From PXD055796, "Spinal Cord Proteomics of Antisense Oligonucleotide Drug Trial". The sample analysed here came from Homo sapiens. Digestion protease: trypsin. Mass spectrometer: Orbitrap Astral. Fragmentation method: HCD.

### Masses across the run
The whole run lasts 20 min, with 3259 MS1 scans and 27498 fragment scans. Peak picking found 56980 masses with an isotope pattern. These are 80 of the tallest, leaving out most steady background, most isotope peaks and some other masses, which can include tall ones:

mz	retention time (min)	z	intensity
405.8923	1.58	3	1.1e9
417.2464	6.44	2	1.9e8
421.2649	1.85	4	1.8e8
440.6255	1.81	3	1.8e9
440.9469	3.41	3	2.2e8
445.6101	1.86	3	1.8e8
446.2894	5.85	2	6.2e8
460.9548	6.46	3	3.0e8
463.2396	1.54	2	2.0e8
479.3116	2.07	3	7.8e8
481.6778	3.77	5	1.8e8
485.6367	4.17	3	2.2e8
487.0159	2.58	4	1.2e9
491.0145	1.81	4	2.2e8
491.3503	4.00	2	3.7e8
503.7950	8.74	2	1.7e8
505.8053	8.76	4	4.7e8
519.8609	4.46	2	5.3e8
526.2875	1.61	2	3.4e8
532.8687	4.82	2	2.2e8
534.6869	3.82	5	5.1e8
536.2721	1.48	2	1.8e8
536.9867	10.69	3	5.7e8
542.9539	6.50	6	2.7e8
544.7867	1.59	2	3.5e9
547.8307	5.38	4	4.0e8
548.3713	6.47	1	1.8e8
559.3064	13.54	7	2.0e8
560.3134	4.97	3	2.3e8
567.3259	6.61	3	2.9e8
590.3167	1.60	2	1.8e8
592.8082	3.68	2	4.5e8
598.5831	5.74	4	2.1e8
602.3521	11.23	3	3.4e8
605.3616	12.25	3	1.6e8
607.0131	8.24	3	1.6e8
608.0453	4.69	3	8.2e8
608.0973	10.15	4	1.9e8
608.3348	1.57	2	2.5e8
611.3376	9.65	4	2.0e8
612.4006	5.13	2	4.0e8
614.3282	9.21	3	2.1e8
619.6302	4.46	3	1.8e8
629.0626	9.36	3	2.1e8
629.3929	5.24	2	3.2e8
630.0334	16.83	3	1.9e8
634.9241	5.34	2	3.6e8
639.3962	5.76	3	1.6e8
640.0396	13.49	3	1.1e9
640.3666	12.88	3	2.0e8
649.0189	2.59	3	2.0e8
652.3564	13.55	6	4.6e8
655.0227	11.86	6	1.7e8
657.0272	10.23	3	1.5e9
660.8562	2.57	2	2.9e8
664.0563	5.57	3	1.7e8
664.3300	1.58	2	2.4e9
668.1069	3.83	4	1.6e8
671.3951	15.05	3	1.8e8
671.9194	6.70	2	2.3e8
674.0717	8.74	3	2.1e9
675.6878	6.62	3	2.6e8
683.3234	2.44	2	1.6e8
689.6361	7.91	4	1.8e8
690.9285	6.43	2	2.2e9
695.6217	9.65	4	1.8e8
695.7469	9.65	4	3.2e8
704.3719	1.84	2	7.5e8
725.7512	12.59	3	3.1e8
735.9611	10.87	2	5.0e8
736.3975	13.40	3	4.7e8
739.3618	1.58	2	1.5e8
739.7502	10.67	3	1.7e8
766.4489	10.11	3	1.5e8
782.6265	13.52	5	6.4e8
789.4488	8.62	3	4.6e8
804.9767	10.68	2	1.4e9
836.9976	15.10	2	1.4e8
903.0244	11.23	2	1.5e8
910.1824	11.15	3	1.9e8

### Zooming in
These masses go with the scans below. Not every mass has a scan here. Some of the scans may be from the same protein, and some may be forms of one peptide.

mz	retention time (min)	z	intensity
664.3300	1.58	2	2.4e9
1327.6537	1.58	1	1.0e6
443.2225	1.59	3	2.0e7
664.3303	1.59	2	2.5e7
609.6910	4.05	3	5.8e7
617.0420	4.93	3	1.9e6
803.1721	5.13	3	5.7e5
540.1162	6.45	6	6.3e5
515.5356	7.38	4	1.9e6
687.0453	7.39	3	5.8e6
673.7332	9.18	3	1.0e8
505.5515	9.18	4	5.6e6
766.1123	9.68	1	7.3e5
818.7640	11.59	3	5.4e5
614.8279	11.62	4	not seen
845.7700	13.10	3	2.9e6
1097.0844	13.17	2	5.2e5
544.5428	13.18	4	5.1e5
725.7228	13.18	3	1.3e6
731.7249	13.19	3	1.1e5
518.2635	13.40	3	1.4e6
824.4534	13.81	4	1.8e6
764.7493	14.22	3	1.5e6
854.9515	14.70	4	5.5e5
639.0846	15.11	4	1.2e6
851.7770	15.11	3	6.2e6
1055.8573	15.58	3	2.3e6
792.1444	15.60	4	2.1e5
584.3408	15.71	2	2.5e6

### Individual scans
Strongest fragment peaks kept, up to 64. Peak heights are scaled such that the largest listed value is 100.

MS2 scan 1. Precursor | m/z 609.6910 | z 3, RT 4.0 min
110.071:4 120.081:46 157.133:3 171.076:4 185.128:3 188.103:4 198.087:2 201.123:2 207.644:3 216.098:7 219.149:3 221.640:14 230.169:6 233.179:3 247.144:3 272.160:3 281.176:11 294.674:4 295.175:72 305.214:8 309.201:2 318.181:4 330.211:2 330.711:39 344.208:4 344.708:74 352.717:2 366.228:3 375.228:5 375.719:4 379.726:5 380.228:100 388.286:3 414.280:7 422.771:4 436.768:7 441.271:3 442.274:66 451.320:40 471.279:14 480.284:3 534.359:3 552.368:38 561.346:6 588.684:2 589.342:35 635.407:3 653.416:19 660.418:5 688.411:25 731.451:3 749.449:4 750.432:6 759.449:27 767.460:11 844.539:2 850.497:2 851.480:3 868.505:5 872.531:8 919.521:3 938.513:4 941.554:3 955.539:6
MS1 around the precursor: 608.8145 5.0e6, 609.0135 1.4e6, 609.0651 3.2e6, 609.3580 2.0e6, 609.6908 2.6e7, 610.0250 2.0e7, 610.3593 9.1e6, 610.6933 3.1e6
Marked peaks:
imm. H: 110.071
imm. F: 120.081
int(AL-CO): 157.133
int(AL): 185.128
int(TN-CO): 188.103
int(TN-H2O): 198.087
int(LS): 201.123
int(TN): 216.098
int(FV-CO): 219.149
b1++: 221.640
int(FV): 247.144
int(ALS): 272.160
b2++: 295.175
intact tag: 305.214
int(FVA): 318.181
b3++: 344.708
y4-H2O++: 375.228
y4-NH3++: 375.719
b4++: 380.228
a1: 414.280
b5++: 436.768
b1: 442.274
y1: 451.320
b6-H2O++: 471.279
b6++: 480.284
y2-H2O: 534.359
y2: 552.368
a2: 561.346
b2: 589.342
y3-H2O: 635.407
y3: 653.416
a3: 660.418
b3: 688.411
a4: 731.451
y4-H2O: 749.449
y4-NH3: 750.432
b4: 759.449
y4: 767.460
a5: 844.539
y5-H2O: 850.497
y5-NH3: 851.480
y5: 868.505
b5: 872.531
y6-NH3: 938.513
b6-H2O: 941.554
y6: 955.539
Best match: [TMTpro]-HFVALSTNTTK[TMTpro] (99%)

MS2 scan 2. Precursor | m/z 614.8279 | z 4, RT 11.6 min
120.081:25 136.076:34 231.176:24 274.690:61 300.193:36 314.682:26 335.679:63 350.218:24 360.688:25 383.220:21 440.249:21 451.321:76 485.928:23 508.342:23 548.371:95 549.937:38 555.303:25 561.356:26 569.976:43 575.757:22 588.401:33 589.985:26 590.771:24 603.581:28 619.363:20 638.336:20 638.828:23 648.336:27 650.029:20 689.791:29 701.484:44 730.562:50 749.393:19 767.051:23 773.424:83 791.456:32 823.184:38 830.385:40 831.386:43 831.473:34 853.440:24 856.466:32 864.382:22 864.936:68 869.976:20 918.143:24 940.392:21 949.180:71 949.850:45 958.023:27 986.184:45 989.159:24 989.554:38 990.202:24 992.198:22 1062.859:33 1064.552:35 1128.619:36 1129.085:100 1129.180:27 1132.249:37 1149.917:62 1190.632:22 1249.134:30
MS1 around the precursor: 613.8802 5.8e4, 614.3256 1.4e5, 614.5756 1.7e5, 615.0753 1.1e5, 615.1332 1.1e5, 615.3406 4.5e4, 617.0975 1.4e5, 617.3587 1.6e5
Marked peaks:
imm. Y: 136.076
y2++: 274.690
y1: 451.321
y2: 548.371
y8++: 619.363
b4: 830.385
b4 M+1: 831.386
Best match: [TMTpro]-YMAC[Carbamidomethyl]C[Carbamidomethyl]LLYRGDVVPK[TMTpro] with an M+3 precursor (25%)

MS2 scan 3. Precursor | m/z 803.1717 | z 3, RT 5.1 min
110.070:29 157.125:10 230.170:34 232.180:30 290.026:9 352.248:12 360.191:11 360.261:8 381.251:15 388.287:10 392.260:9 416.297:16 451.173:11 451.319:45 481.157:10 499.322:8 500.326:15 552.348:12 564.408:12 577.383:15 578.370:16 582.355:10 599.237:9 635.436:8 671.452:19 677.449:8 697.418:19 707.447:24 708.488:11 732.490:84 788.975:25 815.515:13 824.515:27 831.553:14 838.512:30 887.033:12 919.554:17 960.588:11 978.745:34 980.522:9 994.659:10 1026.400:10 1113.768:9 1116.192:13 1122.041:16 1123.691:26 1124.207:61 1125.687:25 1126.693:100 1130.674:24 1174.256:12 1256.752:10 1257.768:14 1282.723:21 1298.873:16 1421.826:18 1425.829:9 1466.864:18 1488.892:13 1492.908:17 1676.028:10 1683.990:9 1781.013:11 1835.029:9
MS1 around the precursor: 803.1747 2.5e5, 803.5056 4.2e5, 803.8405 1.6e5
Marked peaks:
int(YVP): 360.191
int(VPAL): 381.251
y1: 451.319
y2: 564.408
y3: 635.436
b4++: 707.447
y4: 732.490
b5++: 788.975
y5: 831.553
b6++: 838.512
b7++: 887.033
b3: 1298.873
b6: 1676.028
Best match: [TMTpro]-K[TMTpro]K[TMTpro]EDYVPALK[TMTpro] (99%)

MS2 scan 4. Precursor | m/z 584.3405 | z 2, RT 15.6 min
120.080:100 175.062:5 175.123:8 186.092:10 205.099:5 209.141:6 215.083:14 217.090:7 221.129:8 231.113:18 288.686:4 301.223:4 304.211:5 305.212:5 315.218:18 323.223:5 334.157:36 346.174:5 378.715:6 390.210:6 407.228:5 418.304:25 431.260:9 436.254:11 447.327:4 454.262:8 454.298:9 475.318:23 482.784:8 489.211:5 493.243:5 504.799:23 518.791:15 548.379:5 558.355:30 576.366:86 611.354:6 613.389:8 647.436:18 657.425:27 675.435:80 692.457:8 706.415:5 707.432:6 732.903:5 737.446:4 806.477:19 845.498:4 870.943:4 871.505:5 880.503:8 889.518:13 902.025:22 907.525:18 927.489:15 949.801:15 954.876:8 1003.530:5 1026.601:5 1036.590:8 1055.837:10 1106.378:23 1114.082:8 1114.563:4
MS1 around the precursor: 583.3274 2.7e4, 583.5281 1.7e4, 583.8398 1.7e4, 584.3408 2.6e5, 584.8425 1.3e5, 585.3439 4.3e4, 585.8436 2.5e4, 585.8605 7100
Marked peaks:
imm. F: 120.080
int(MT[Dehydrated]): 215.083
int(T[Dehydrated]F): 231.113
intact tag: 305.212
b1: 418.304
a2: 447.327
b2: 475.318
y4: 493.243
a3: 548.379
b3-H2O: 558.355
b3: 576.366
a4: 647.436
b4-H2O: 657.425
b4: 675.435
b5: 806.477
b6-H2O: 871.505
b6: 889.518
b7: 1036.590
Best match: [TMTpro]-IGTVMT[Dehydrated]FL (75%)

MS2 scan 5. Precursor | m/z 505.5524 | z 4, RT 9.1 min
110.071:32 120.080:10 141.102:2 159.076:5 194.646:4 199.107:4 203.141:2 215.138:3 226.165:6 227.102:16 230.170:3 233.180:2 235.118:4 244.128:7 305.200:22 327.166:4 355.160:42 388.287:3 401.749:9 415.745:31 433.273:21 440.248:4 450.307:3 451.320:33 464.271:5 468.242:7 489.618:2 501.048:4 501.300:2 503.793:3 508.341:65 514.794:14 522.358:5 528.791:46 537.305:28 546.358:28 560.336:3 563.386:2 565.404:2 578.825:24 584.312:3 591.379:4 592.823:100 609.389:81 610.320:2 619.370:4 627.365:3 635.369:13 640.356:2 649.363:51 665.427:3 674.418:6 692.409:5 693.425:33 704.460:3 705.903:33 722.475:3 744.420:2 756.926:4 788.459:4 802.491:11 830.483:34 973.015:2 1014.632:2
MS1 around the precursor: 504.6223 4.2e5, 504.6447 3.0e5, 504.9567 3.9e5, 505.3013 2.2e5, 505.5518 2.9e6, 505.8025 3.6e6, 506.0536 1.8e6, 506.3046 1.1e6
Marked peaks:
imm. H: 110.071
imm. F: 120.080
int(TG): 159.076
int(PE-CO): 199.107
int(IT): 215.138
y1++: 226.165
int(PE): 227.102
int(HP): 235.118
y3++: 305.200
int(PEQ): 355.160
b4++: 415.745
b1: 433.273
y1: 451.320
b5++: 464.271
int(PEQL): 468.242
prec-H2O++++: 501.048
prec-NH3++++: 501.300
y2: 508.341
b6++: 528.791
b2: 546.358
b7-NH3++: 584.312
y3-H2O: 591.379
b7++: 592.823
y3: 609.389
b8-H2O++: 640.356
b8++: 649.363
a3: 665.427
b3: 693.425
y4-H2O: 704.460
b9++: 705.903
y4: 722.475
a4: 802.491
b4: 830.483
Best match: [TMTpro]-QLFHPEQLITGK[TMTpro] (95%) / [TMTpro]-QIFHPEQLITGK[TMTpro] (5%)
I/L variants: identical fragment masses.

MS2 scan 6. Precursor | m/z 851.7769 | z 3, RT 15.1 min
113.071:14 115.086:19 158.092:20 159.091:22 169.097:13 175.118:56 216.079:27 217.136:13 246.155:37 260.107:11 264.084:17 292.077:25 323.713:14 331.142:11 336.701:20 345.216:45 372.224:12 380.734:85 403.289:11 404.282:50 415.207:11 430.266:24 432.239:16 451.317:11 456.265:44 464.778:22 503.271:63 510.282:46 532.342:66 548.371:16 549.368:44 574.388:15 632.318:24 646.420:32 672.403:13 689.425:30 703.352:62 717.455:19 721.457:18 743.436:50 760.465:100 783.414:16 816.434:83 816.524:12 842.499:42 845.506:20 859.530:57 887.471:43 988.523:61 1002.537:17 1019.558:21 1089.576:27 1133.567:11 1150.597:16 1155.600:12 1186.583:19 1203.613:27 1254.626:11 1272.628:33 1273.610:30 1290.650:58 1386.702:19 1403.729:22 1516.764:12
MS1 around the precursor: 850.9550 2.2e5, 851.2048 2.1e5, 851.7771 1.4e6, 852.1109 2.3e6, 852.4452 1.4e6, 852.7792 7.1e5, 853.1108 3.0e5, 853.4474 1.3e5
Marked peaks:
y1-NH3: 158.092
imm. W: 159.091
y1: 175.118
y2: 246.155
int(VC[Carbamidomethyl]): 260.107
int(C[Carbamidomethyl]M-CO): 264.084
int(C[Carbamidomethyl]M): 292.077
int(AVC[Carbamidomethyl]): 331.142
b3-NH3++: 336.701
b3++: 345.216
b4-NH3++: 372.224
b4++: 380.734
b1: 404.282
y3-NH3: 415.207
b5++: 430.266
y3: 432.239
y4: 503.271
b6++: 510.282
b2: 532.342
y5: 632.318
b3-NH3: 672.403
b3: 689.425
y6: 703.352
b4-NH3: 743.436
b4: 760.465
b11++: 783.414
y7: 816.434
b5-NH3: 842.499
b5: 859.530
y8: 887.471
y9: 988.523
b6-NH3: 1002.537
b6: 1019.558
y10: 1089.576
b7-NH3: 1133.567
b7: 1150.597
y11-NH3: 1186.583
y11: 1203.613
y12-H2O: 1272.628
y12-NH3: 1273.610
y12: 1290.650
y13-NH3: 1386.702
y13: 1403.729
y14-H2O: 1516.764
Best match: [TMTpro]-VQR[Deamidated]AVC[Carbamidomethyl]MLSNTTAIAEAWAR (90%)

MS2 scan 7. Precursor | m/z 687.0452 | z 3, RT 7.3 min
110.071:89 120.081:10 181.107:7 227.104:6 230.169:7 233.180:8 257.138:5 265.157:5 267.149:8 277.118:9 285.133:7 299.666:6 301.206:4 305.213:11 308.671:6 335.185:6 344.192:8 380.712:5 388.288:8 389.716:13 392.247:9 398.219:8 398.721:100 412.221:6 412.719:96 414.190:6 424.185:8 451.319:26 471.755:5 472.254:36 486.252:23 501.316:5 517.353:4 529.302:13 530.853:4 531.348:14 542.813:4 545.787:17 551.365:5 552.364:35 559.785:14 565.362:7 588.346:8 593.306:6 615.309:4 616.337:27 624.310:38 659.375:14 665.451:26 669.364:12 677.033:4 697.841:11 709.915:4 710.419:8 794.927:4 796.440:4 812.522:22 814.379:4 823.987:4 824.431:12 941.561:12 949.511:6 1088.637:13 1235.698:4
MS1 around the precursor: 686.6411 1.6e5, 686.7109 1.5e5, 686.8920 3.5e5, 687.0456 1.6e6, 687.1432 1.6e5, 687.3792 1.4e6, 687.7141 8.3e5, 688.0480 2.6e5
Marked peaks:
imm. H: 110.071
imm. F: 120.081
int(HF-CO): 257.138
b2++: 265.157
int(FE): 277.118
int(HF): 285.133
b3-H2O++: 299.666
intact tag: 305.213
b3++: 308.671
b4-H2O++: 335.185
b4++: 344.192
b1: 392.247
b5++: 412.719
int(FFE): 424.185
y1: 451.319
b6++: 486.252
a2: 501.316
b2: 529.302
y2: 552.364
b7++: 559.785
a3: 588.346
b8-H2O++: 615.309
b3: 616.337
b8++: 624.310
y3: 665.451
b4-H2O: 669.364
b9++: 697.841
a5: 796.440
y4: 812.522
b5: 824.431
y5: 941.561
y6: 1088.637
y7: 1235.698
Best match: [TMTpro]-SHSAHFFEFLTK[TMTpro] (99%)

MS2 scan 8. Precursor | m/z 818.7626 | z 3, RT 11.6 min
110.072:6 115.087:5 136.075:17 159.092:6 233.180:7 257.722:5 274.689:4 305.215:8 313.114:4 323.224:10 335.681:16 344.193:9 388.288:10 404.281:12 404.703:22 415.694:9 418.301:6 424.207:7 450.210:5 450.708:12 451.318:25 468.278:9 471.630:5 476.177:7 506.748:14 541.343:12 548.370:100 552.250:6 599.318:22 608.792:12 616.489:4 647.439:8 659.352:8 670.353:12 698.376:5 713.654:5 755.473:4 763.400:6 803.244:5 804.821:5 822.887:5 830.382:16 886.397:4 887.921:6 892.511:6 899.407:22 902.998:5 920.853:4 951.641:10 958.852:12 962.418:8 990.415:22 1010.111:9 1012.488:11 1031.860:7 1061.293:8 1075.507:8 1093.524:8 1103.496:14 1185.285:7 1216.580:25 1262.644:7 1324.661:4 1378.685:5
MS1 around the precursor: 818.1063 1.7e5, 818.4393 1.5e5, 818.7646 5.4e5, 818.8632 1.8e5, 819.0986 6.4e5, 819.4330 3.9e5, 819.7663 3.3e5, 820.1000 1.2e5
Marked peaks:
imm. Y: 136.075
y2++: 274.689
intact tag: 305.215
y1: 451.318
b1: 468.278
y2: 548.370
b2: 599.318
y3: 647.439
b3: 670.353
b4: 830.382
a5: 962.418
b5: 990.415
a6: 1075.507
b6: 1103.496
b7: 1216.580
Best match: [TMTpro]-YMAC[Carbamidomethyl]C[Carbamidomethyl]LLYRGDVVPK[TMTpro] with an M+1 precursor (90%)

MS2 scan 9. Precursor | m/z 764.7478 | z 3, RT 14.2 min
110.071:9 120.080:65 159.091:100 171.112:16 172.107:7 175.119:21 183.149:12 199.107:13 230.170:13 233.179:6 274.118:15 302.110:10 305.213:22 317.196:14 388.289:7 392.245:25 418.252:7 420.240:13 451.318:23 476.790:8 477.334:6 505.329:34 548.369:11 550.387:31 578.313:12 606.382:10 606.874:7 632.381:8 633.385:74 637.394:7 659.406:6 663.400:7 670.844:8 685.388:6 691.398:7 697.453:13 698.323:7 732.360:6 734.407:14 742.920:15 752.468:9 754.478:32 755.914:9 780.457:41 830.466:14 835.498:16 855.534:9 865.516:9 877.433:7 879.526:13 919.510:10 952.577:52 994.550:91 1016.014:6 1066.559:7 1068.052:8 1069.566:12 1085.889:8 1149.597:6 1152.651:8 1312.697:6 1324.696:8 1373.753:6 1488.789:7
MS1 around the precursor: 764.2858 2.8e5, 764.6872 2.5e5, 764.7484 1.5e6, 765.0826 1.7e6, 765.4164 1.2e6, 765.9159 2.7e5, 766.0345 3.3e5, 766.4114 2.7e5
Marked peaks:
imm. F: 120.080
imm. W: 159.091
int(PT-CO): 171.112
int(PT): 199.107
int(DW-CO): 274.118
int(DW): 302.110
intact tag: 305.213
b1: 392.245
y6++: 476.790
a2: 477.334
b2: 505.329
y2: 550.387
b3: 633.385
int(GFK[TMTpro]): 637.394
y3: 697.453
y4: 754.478
b4: 780.457
int(PTGFK[TMTpro]): 835.498
y5: 855.534
b5: 879.526
y6: 952.577
b6: 994.550
Best match: [TMTpro]-SIQFVDWC[Carbamidomethyl]PTGFK[TMTpro]V (99%)

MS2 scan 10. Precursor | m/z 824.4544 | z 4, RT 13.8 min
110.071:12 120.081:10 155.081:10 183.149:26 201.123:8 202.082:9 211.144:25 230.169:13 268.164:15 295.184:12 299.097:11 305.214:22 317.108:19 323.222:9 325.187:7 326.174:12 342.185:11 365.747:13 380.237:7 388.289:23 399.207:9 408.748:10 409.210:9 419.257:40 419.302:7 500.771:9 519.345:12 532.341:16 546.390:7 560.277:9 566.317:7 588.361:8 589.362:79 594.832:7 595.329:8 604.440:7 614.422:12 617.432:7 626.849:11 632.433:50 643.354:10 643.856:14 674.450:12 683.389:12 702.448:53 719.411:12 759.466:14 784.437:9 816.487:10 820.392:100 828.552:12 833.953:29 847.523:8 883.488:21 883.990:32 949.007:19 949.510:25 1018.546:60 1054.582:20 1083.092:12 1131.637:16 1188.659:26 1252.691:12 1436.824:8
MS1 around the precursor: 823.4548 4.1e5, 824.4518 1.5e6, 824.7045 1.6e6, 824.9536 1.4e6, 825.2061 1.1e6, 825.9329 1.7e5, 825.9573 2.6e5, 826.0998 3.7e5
Marked peaks:
int(GP): 155.081
int(PL-CO): 183.149
int(VT): 201.123
int(GGS): 202.082
int(PL): 211.144
int(LGP): 268.164
intact tag: 305.214
int(GGSD): 317.108
int(PLM): 342.185
int(GPLM): 399.207
b1: 419.257
b2: 532.341
int(LK[TMTpro]): 546.390
y6: 560.277
b3: 589.362
int(ALK[TMTpro]): 617.432
y9++: 626.849
a4: 674.450
y10++: 683.389
b4: 702.448
b5: 759.466
b6: 816.487
y8: 820.392
y13++: 833.953
y14++: 883.488
y14++ M+1: 883.990
y15++: 949.007
y15++ M+1: 949.510
b8: 1018.546
b9: 1131.637
b10: 1188.659
y9: 1252.691
y11: 1436.824
Best match: [TMTpro]-NIGIGGSDLGPLMVTEALK[TMTpro]PYSSGGPR (99%)

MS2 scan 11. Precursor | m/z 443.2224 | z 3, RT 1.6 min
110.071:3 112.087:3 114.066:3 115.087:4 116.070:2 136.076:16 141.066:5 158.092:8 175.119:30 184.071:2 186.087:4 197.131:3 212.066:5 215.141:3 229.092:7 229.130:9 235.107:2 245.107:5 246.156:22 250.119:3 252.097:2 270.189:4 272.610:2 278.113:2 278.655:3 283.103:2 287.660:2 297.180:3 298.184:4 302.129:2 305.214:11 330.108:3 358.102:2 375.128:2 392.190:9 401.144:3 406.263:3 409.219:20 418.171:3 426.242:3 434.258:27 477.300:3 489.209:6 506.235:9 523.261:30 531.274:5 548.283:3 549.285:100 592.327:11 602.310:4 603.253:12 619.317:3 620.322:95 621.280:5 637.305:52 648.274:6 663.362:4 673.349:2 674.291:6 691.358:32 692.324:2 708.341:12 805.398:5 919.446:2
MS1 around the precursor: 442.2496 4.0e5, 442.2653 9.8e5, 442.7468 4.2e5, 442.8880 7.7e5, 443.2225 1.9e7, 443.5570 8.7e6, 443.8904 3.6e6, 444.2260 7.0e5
Marked peaks:
imm. R-NH3: 112.087
imm. Y: 136.076
y1-NH3: 158.092
y1: 175.119
int(AN): 186.087
int(NN): 229.092
y2-NH3: 229.130
int(YA): 235.107
y2: 246.156
int(NY-CO): 250.119
int(NY): 278.113
intact tag: 305.214
y3-NH3: 392.190
a1: 406.263
y3: 409.219
b1: 434.258
y4-NH3: 506.235
y4: 523.261
b2-H2O: 531.274
b2: 549.285
a3: 592.327
b3-H2O: 602.310
b3: 620.322
y5: 637.305
a4: 663.362
b4-H2O: 673.349
b4: 691.358
y6: 708.341
b5: 805.398
b6: 919.446
Best match: [TMTpro]-EDAANNYAR (99%)

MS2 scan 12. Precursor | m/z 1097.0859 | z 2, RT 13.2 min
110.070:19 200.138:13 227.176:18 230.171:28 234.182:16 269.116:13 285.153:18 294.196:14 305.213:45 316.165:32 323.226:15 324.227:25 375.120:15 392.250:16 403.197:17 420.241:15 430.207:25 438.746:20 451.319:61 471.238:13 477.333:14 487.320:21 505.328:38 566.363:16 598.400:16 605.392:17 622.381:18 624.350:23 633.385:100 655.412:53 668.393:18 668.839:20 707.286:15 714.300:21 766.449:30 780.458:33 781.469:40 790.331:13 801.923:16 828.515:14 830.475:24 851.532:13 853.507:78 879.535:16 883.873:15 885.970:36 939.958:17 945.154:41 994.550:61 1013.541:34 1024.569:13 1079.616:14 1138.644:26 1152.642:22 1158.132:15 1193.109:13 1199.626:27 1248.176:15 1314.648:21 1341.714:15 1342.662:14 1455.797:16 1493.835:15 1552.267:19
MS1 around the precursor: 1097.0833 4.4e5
Against scan 9, the neutral mass is about 99.06 Da lighter. Shared peaks include that scan's b1, b2, b3, b4, b5 and b6. Shifted by that mass: that scan's y2 to 451.319 (y1 here), y4 to 655.412 (y3 here), y6 to 853.507 (y5 here).
Marked peaks:
intact tag: 305.213
b1: 392.250
int(PTGF): 403.197
y1: 451.319
a2: 477.333
b2-H2O: 487.320
b2: 505.328
a3: 605.392
b3: 633.385
y3: 655.412
b4: 780.458
a5: 851.532
y5: 853.507
b5: 879.535
b6: 994.550
y6: 1013.541
y7: 1199.626
y8: 1314.648
Best match: [TMTpro]-SIQFVDWC[Carbamidomethyl]PTGFK[TMTpro] (99%)

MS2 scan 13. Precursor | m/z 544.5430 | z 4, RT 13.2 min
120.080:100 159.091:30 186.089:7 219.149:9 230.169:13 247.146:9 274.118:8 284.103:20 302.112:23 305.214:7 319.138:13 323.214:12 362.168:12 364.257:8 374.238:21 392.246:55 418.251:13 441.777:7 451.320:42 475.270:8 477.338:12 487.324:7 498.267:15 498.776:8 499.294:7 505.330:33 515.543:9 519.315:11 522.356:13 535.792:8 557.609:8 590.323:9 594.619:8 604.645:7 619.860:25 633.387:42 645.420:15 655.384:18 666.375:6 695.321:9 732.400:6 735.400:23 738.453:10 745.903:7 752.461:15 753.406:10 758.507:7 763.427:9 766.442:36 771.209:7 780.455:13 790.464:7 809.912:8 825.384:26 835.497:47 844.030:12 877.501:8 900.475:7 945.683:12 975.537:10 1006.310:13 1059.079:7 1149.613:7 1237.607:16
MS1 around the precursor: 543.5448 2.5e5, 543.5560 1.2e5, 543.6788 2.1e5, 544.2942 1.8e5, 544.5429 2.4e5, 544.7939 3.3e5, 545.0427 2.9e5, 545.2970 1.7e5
Compared with scan 12, this peptide measures about 18.01 Da lighter. The peaks in common include scan 12's b1, b2, b3, b4 and y1. Shifted by that mass: scan 12's y5 to 835.497.
Marked peaks:
imm. F: 120.080
imm. W: 159.091
int(DW-CO): 274.118
int(DW): 302.112
intact tag: 305.214
int(FVD): 362.168
b1: 392.246
y5++: 418.251
y1: 451.320
a2: 477.338
b2-H2O: 487.324
y6++: 498.267
b2: 505.330
b3: 633.387
y4: 738.453
a4: 752.461
b4-NH3: 763.427
b4: 780.455
y5: 835.497
Best match: [TMTpro]-SIQFVDWC[Carbamidomethyl]PT[Dehydrated]GFK[TMTpro] (85%)

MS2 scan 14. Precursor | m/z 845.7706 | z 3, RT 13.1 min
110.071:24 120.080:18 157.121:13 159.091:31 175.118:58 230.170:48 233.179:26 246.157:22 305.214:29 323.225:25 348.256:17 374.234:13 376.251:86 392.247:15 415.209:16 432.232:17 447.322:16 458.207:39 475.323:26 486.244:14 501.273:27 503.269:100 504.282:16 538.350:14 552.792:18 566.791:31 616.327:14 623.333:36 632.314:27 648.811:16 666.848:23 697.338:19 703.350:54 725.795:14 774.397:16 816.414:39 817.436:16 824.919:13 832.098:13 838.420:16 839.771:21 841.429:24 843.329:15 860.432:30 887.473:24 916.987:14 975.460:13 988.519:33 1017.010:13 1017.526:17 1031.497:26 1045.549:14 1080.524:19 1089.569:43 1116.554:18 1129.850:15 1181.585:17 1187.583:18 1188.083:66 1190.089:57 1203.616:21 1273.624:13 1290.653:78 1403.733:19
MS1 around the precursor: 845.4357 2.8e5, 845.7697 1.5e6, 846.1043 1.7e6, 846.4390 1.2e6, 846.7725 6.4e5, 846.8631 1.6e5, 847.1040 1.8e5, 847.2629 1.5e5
Relative to scan 6, the neutral mass is about 18.02 Da lighter. The peaks in common include that scan's y5, y6, y8, y9, y10, y11, y12 and y13. Shifted by that mass, divided by the ion's charge: that scan's b6++ to 501.273, b11++ to 774.397.
Marked peaks:
imm. W: 159.091
y1: 175.118
y2: 246.157
intact tag: 305.214
y3-NH3: 415.209
y3: 432.232
y4-NH3: 486.244
b6++: 501.273
y4: 503.269
b7++: 566.791
b8++: 623.333
y5: 632.314
b9++: 666.848
y6: 703.350
b11++: 774.397
b12-NH3++: 816.414
b12++: 824.919
prec-H2O+++: 839.771
b13++: 860.432
y8: 887.473
b14++: 916.987
y9: 988.519
b16++: 1017.010
y10: 1089.569
y11: 1203.616
y12-NH3: 1273.624
y12: 1290.653
y13: 1403.733
Best match: [TMTpro]-VQ[Ammonia-loss]RAVC[Carbamidomethyl]MLSNTTAIAEAWAR (70%)

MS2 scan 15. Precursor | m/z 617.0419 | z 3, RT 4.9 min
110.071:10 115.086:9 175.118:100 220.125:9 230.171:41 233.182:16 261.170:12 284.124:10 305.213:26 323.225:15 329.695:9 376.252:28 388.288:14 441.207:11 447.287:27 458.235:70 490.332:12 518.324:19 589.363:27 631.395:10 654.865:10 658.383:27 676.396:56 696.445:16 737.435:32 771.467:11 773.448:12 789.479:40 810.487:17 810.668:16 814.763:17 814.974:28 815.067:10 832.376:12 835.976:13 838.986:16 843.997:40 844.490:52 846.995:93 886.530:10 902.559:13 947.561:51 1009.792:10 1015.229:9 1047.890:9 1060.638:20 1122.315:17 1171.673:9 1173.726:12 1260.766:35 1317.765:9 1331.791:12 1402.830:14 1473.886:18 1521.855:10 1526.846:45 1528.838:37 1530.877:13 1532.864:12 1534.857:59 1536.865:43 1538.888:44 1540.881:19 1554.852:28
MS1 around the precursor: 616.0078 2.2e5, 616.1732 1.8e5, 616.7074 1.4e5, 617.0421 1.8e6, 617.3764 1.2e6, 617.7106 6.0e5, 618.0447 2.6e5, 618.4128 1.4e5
Marked peaks:
y1: 175.118
int(PAD): 284.124
intact tag: 305.213
b1: 376.252
y4-NH3: 441.207
b2: 447.287
y4: 458.235
a3: 490.332
b3: 518.324
b4: 589.363
b5-H2O: 658.383
b5: 676.396
b9++: 696.445
y12++: 737.435
b6-H2O: 771.467
b6: 789.479
b7: 902.559
y6: 947.561
y7: 1060.638
y8: 1173.726
y9: 1260.766
y10: 1331.791
y11: 1402.830
y12: 1473.886
Best match: [TMTpro]-AAAASILGK[TMTpro]PADR (99%)

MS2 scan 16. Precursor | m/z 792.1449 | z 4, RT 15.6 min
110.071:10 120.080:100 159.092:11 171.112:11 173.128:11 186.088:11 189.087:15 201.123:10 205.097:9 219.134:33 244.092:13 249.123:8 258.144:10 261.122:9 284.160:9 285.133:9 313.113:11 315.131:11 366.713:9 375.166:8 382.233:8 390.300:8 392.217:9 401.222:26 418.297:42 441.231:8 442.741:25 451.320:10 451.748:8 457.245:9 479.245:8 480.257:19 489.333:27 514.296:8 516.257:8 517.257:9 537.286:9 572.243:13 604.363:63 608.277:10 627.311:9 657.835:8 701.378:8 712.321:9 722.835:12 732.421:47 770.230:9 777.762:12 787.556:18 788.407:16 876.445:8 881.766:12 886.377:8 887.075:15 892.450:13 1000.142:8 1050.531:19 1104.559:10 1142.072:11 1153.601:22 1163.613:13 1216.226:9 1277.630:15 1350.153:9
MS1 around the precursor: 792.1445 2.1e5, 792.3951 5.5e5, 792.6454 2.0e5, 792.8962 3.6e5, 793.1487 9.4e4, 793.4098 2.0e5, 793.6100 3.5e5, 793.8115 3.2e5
Marked peaks:
imm. H: 110.071
imm. F: 120.080
int(GL): 171.112
int(QG): 186.088
int(TS): 189.087
y2-H2O: 201.123
int(GF): 205.097
y2: 219.134
int(DQ): 244.092
int(FT): 249.123
int(FH): 285.133
int(ADQ): 315.131
a1: 390.300
b1: 418.297
b2: 489.333
b3: 604.363
b4: 732.421
b5: 892.450
b7: 1050.531
b17-H2O++: 1104.559
b18++: 1142.072
b8: 1163.613
b24++: 1350.153
Best match: [TMTpro]-LADQC[Carbamidomethyl]TGLQGFLVFHSFGGGTGSGFTSL (90%)

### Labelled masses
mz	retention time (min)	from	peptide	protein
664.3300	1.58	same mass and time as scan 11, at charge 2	[TMTpro]-EDAANNYAR	TUBA1B (or a close relative)
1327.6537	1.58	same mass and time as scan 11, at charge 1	[TMTpro]-EDAANNYAR	TUBA1B (or a close relative)
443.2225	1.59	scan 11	[TMTpro]-EDAANNYAR	TUBA1B (or a close relative)
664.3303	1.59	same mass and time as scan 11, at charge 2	[TMTpro]-EDAANNYAR	TUBA1B (or a close relative)
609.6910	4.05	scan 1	[TMTpro]-HFVALSTNTTK[TMTpro]	GPI
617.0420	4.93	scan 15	[TMTpro]-AAAASILGK[TMTpro]PADR	DDT (or a close relative)
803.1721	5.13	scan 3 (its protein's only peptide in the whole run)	[TMTpro]-K[TMTpro]K[TMTpro]EDYVPALK[TMTpro]	SKIC3 (rests on one peptide)
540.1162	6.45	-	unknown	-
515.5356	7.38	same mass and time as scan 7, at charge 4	[TMTpro]-SHSAHFFEFLTK[TMTpro]	DDT (or a close relative)
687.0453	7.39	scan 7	[TMTpro]-SHSAHFFEFLTK[TMTpro]	DDT (or a close relative)
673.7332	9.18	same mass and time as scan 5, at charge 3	[TMTpro]-QLFHPEQLITGK[TMTpro]	TUBA1B (or a close relative)
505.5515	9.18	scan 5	[TMTpro]-QLFHPEQLITGK[TMTpro]	TUBA1B (or a close relative)
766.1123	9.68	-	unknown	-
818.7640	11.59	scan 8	[TMTpro]-YMAC[Carbamidomethyl]C[Carbamidomethyl]LLYRGDVVPK[TMTpro] with an M+1 precursor	TUBA1B (or a close relative)
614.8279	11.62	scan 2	[TMTpro]-YMAC[Carbamidomethyl]C[Carbamidomethyl]LLYRGDVVPK[TMTpro] with an M+3 precursor (only a guess)	TUBA1B (or a close relative), if the peptide is right
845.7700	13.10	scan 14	[TMTpro]-VQ[Ammonia-loss]RAVC[Carbamidomethyl]MLSNTTAIAEAWAR (uncertain)	TUBA1B (or a close relative), if the peptide is right
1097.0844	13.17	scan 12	[TMTpro]-SIQFVDWC[Carbamidomethyl]PTGFK[TMTpro]	TUBA1B (or a close relative)
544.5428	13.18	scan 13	[TMTpro]-SIQFVDWC[Carbamidomethyl]PT[Dehydrated]GFK[TMTpro]	TUBA1B (or a close relative)
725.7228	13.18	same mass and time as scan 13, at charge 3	[TMTpro]-SIQFVDWC[Carbamidomethyl]PT[Dehydrated]GFK[TMTpro]	TUBA1B (or a close relative)
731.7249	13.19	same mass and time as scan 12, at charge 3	[TMTpro]-SIQFVDWC[Carbamidomethyl]PTGFK[TMTpro]	TUBA1B (or a close relative)
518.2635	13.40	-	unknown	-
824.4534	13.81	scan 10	[TMTpro]-NIGIGGSDLGPLMVTEALK[TMTpro]PYSSGGPR	GPI
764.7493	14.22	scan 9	[TMTpro]-SIQFVDWC[Carbamidomethyl]PTGFK[TMTpro]V	TUBA1B (or a close relative)
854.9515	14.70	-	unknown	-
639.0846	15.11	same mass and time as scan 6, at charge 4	[TMTpro]-VQR[Deamidated]AVC[Carbamidomethyl]MLSNTTAIAEAWAR	TUBA1B (or a close relative)
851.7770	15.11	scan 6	[TMTpro]-VQR[Deamidated]AVC[Carbamidomethyl]MLSNTTAIAEAWAR	TUBA1B (or a close relative)
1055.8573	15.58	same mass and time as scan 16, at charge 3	[TMTpro]-LADQC[Carbamidomethyl]TGLQGFLVFHSFGGGTGSGFTSL	TUBA1B (or a close relative)
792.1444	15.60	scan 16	[TMTpro]-LADQC[Carbamidomethyl]TGLQGFLVFHSFGGGTGSGFTSL	TUBA1B (or a close relative)
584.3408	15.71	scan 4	[TMTpro]-IGTVMT[Dehydrated]FL (uncertain)	DDT, if the peptide is right

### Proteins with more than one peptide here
- Scans 1 and 10: 2 peptides of Glucose-6-phosphate isomerase (GPI, P06744). These scans cover residues 154-180 and 242-252 of its 558 residues.
- Scans 5, 6, 8, 9, 11, 12, 13 and 16: 7 peptides of Tubulin alpha-1B chain (TUBA1B, P68363). These scans cover residues 85-105, 125-152, 312-326, 340-353 and 371-390 of its 451 residues. Each could also come from a close relative. Scans 2 and 14 may belong here too.
- Scans 7 and 15: 2 peptides of D-dopachrome decarboxylase (DDT, P30046). These scans cover residues 25-37 and 76-87 of its 118 residues. Each could also come from a close relative. Scan 4 may belong here too.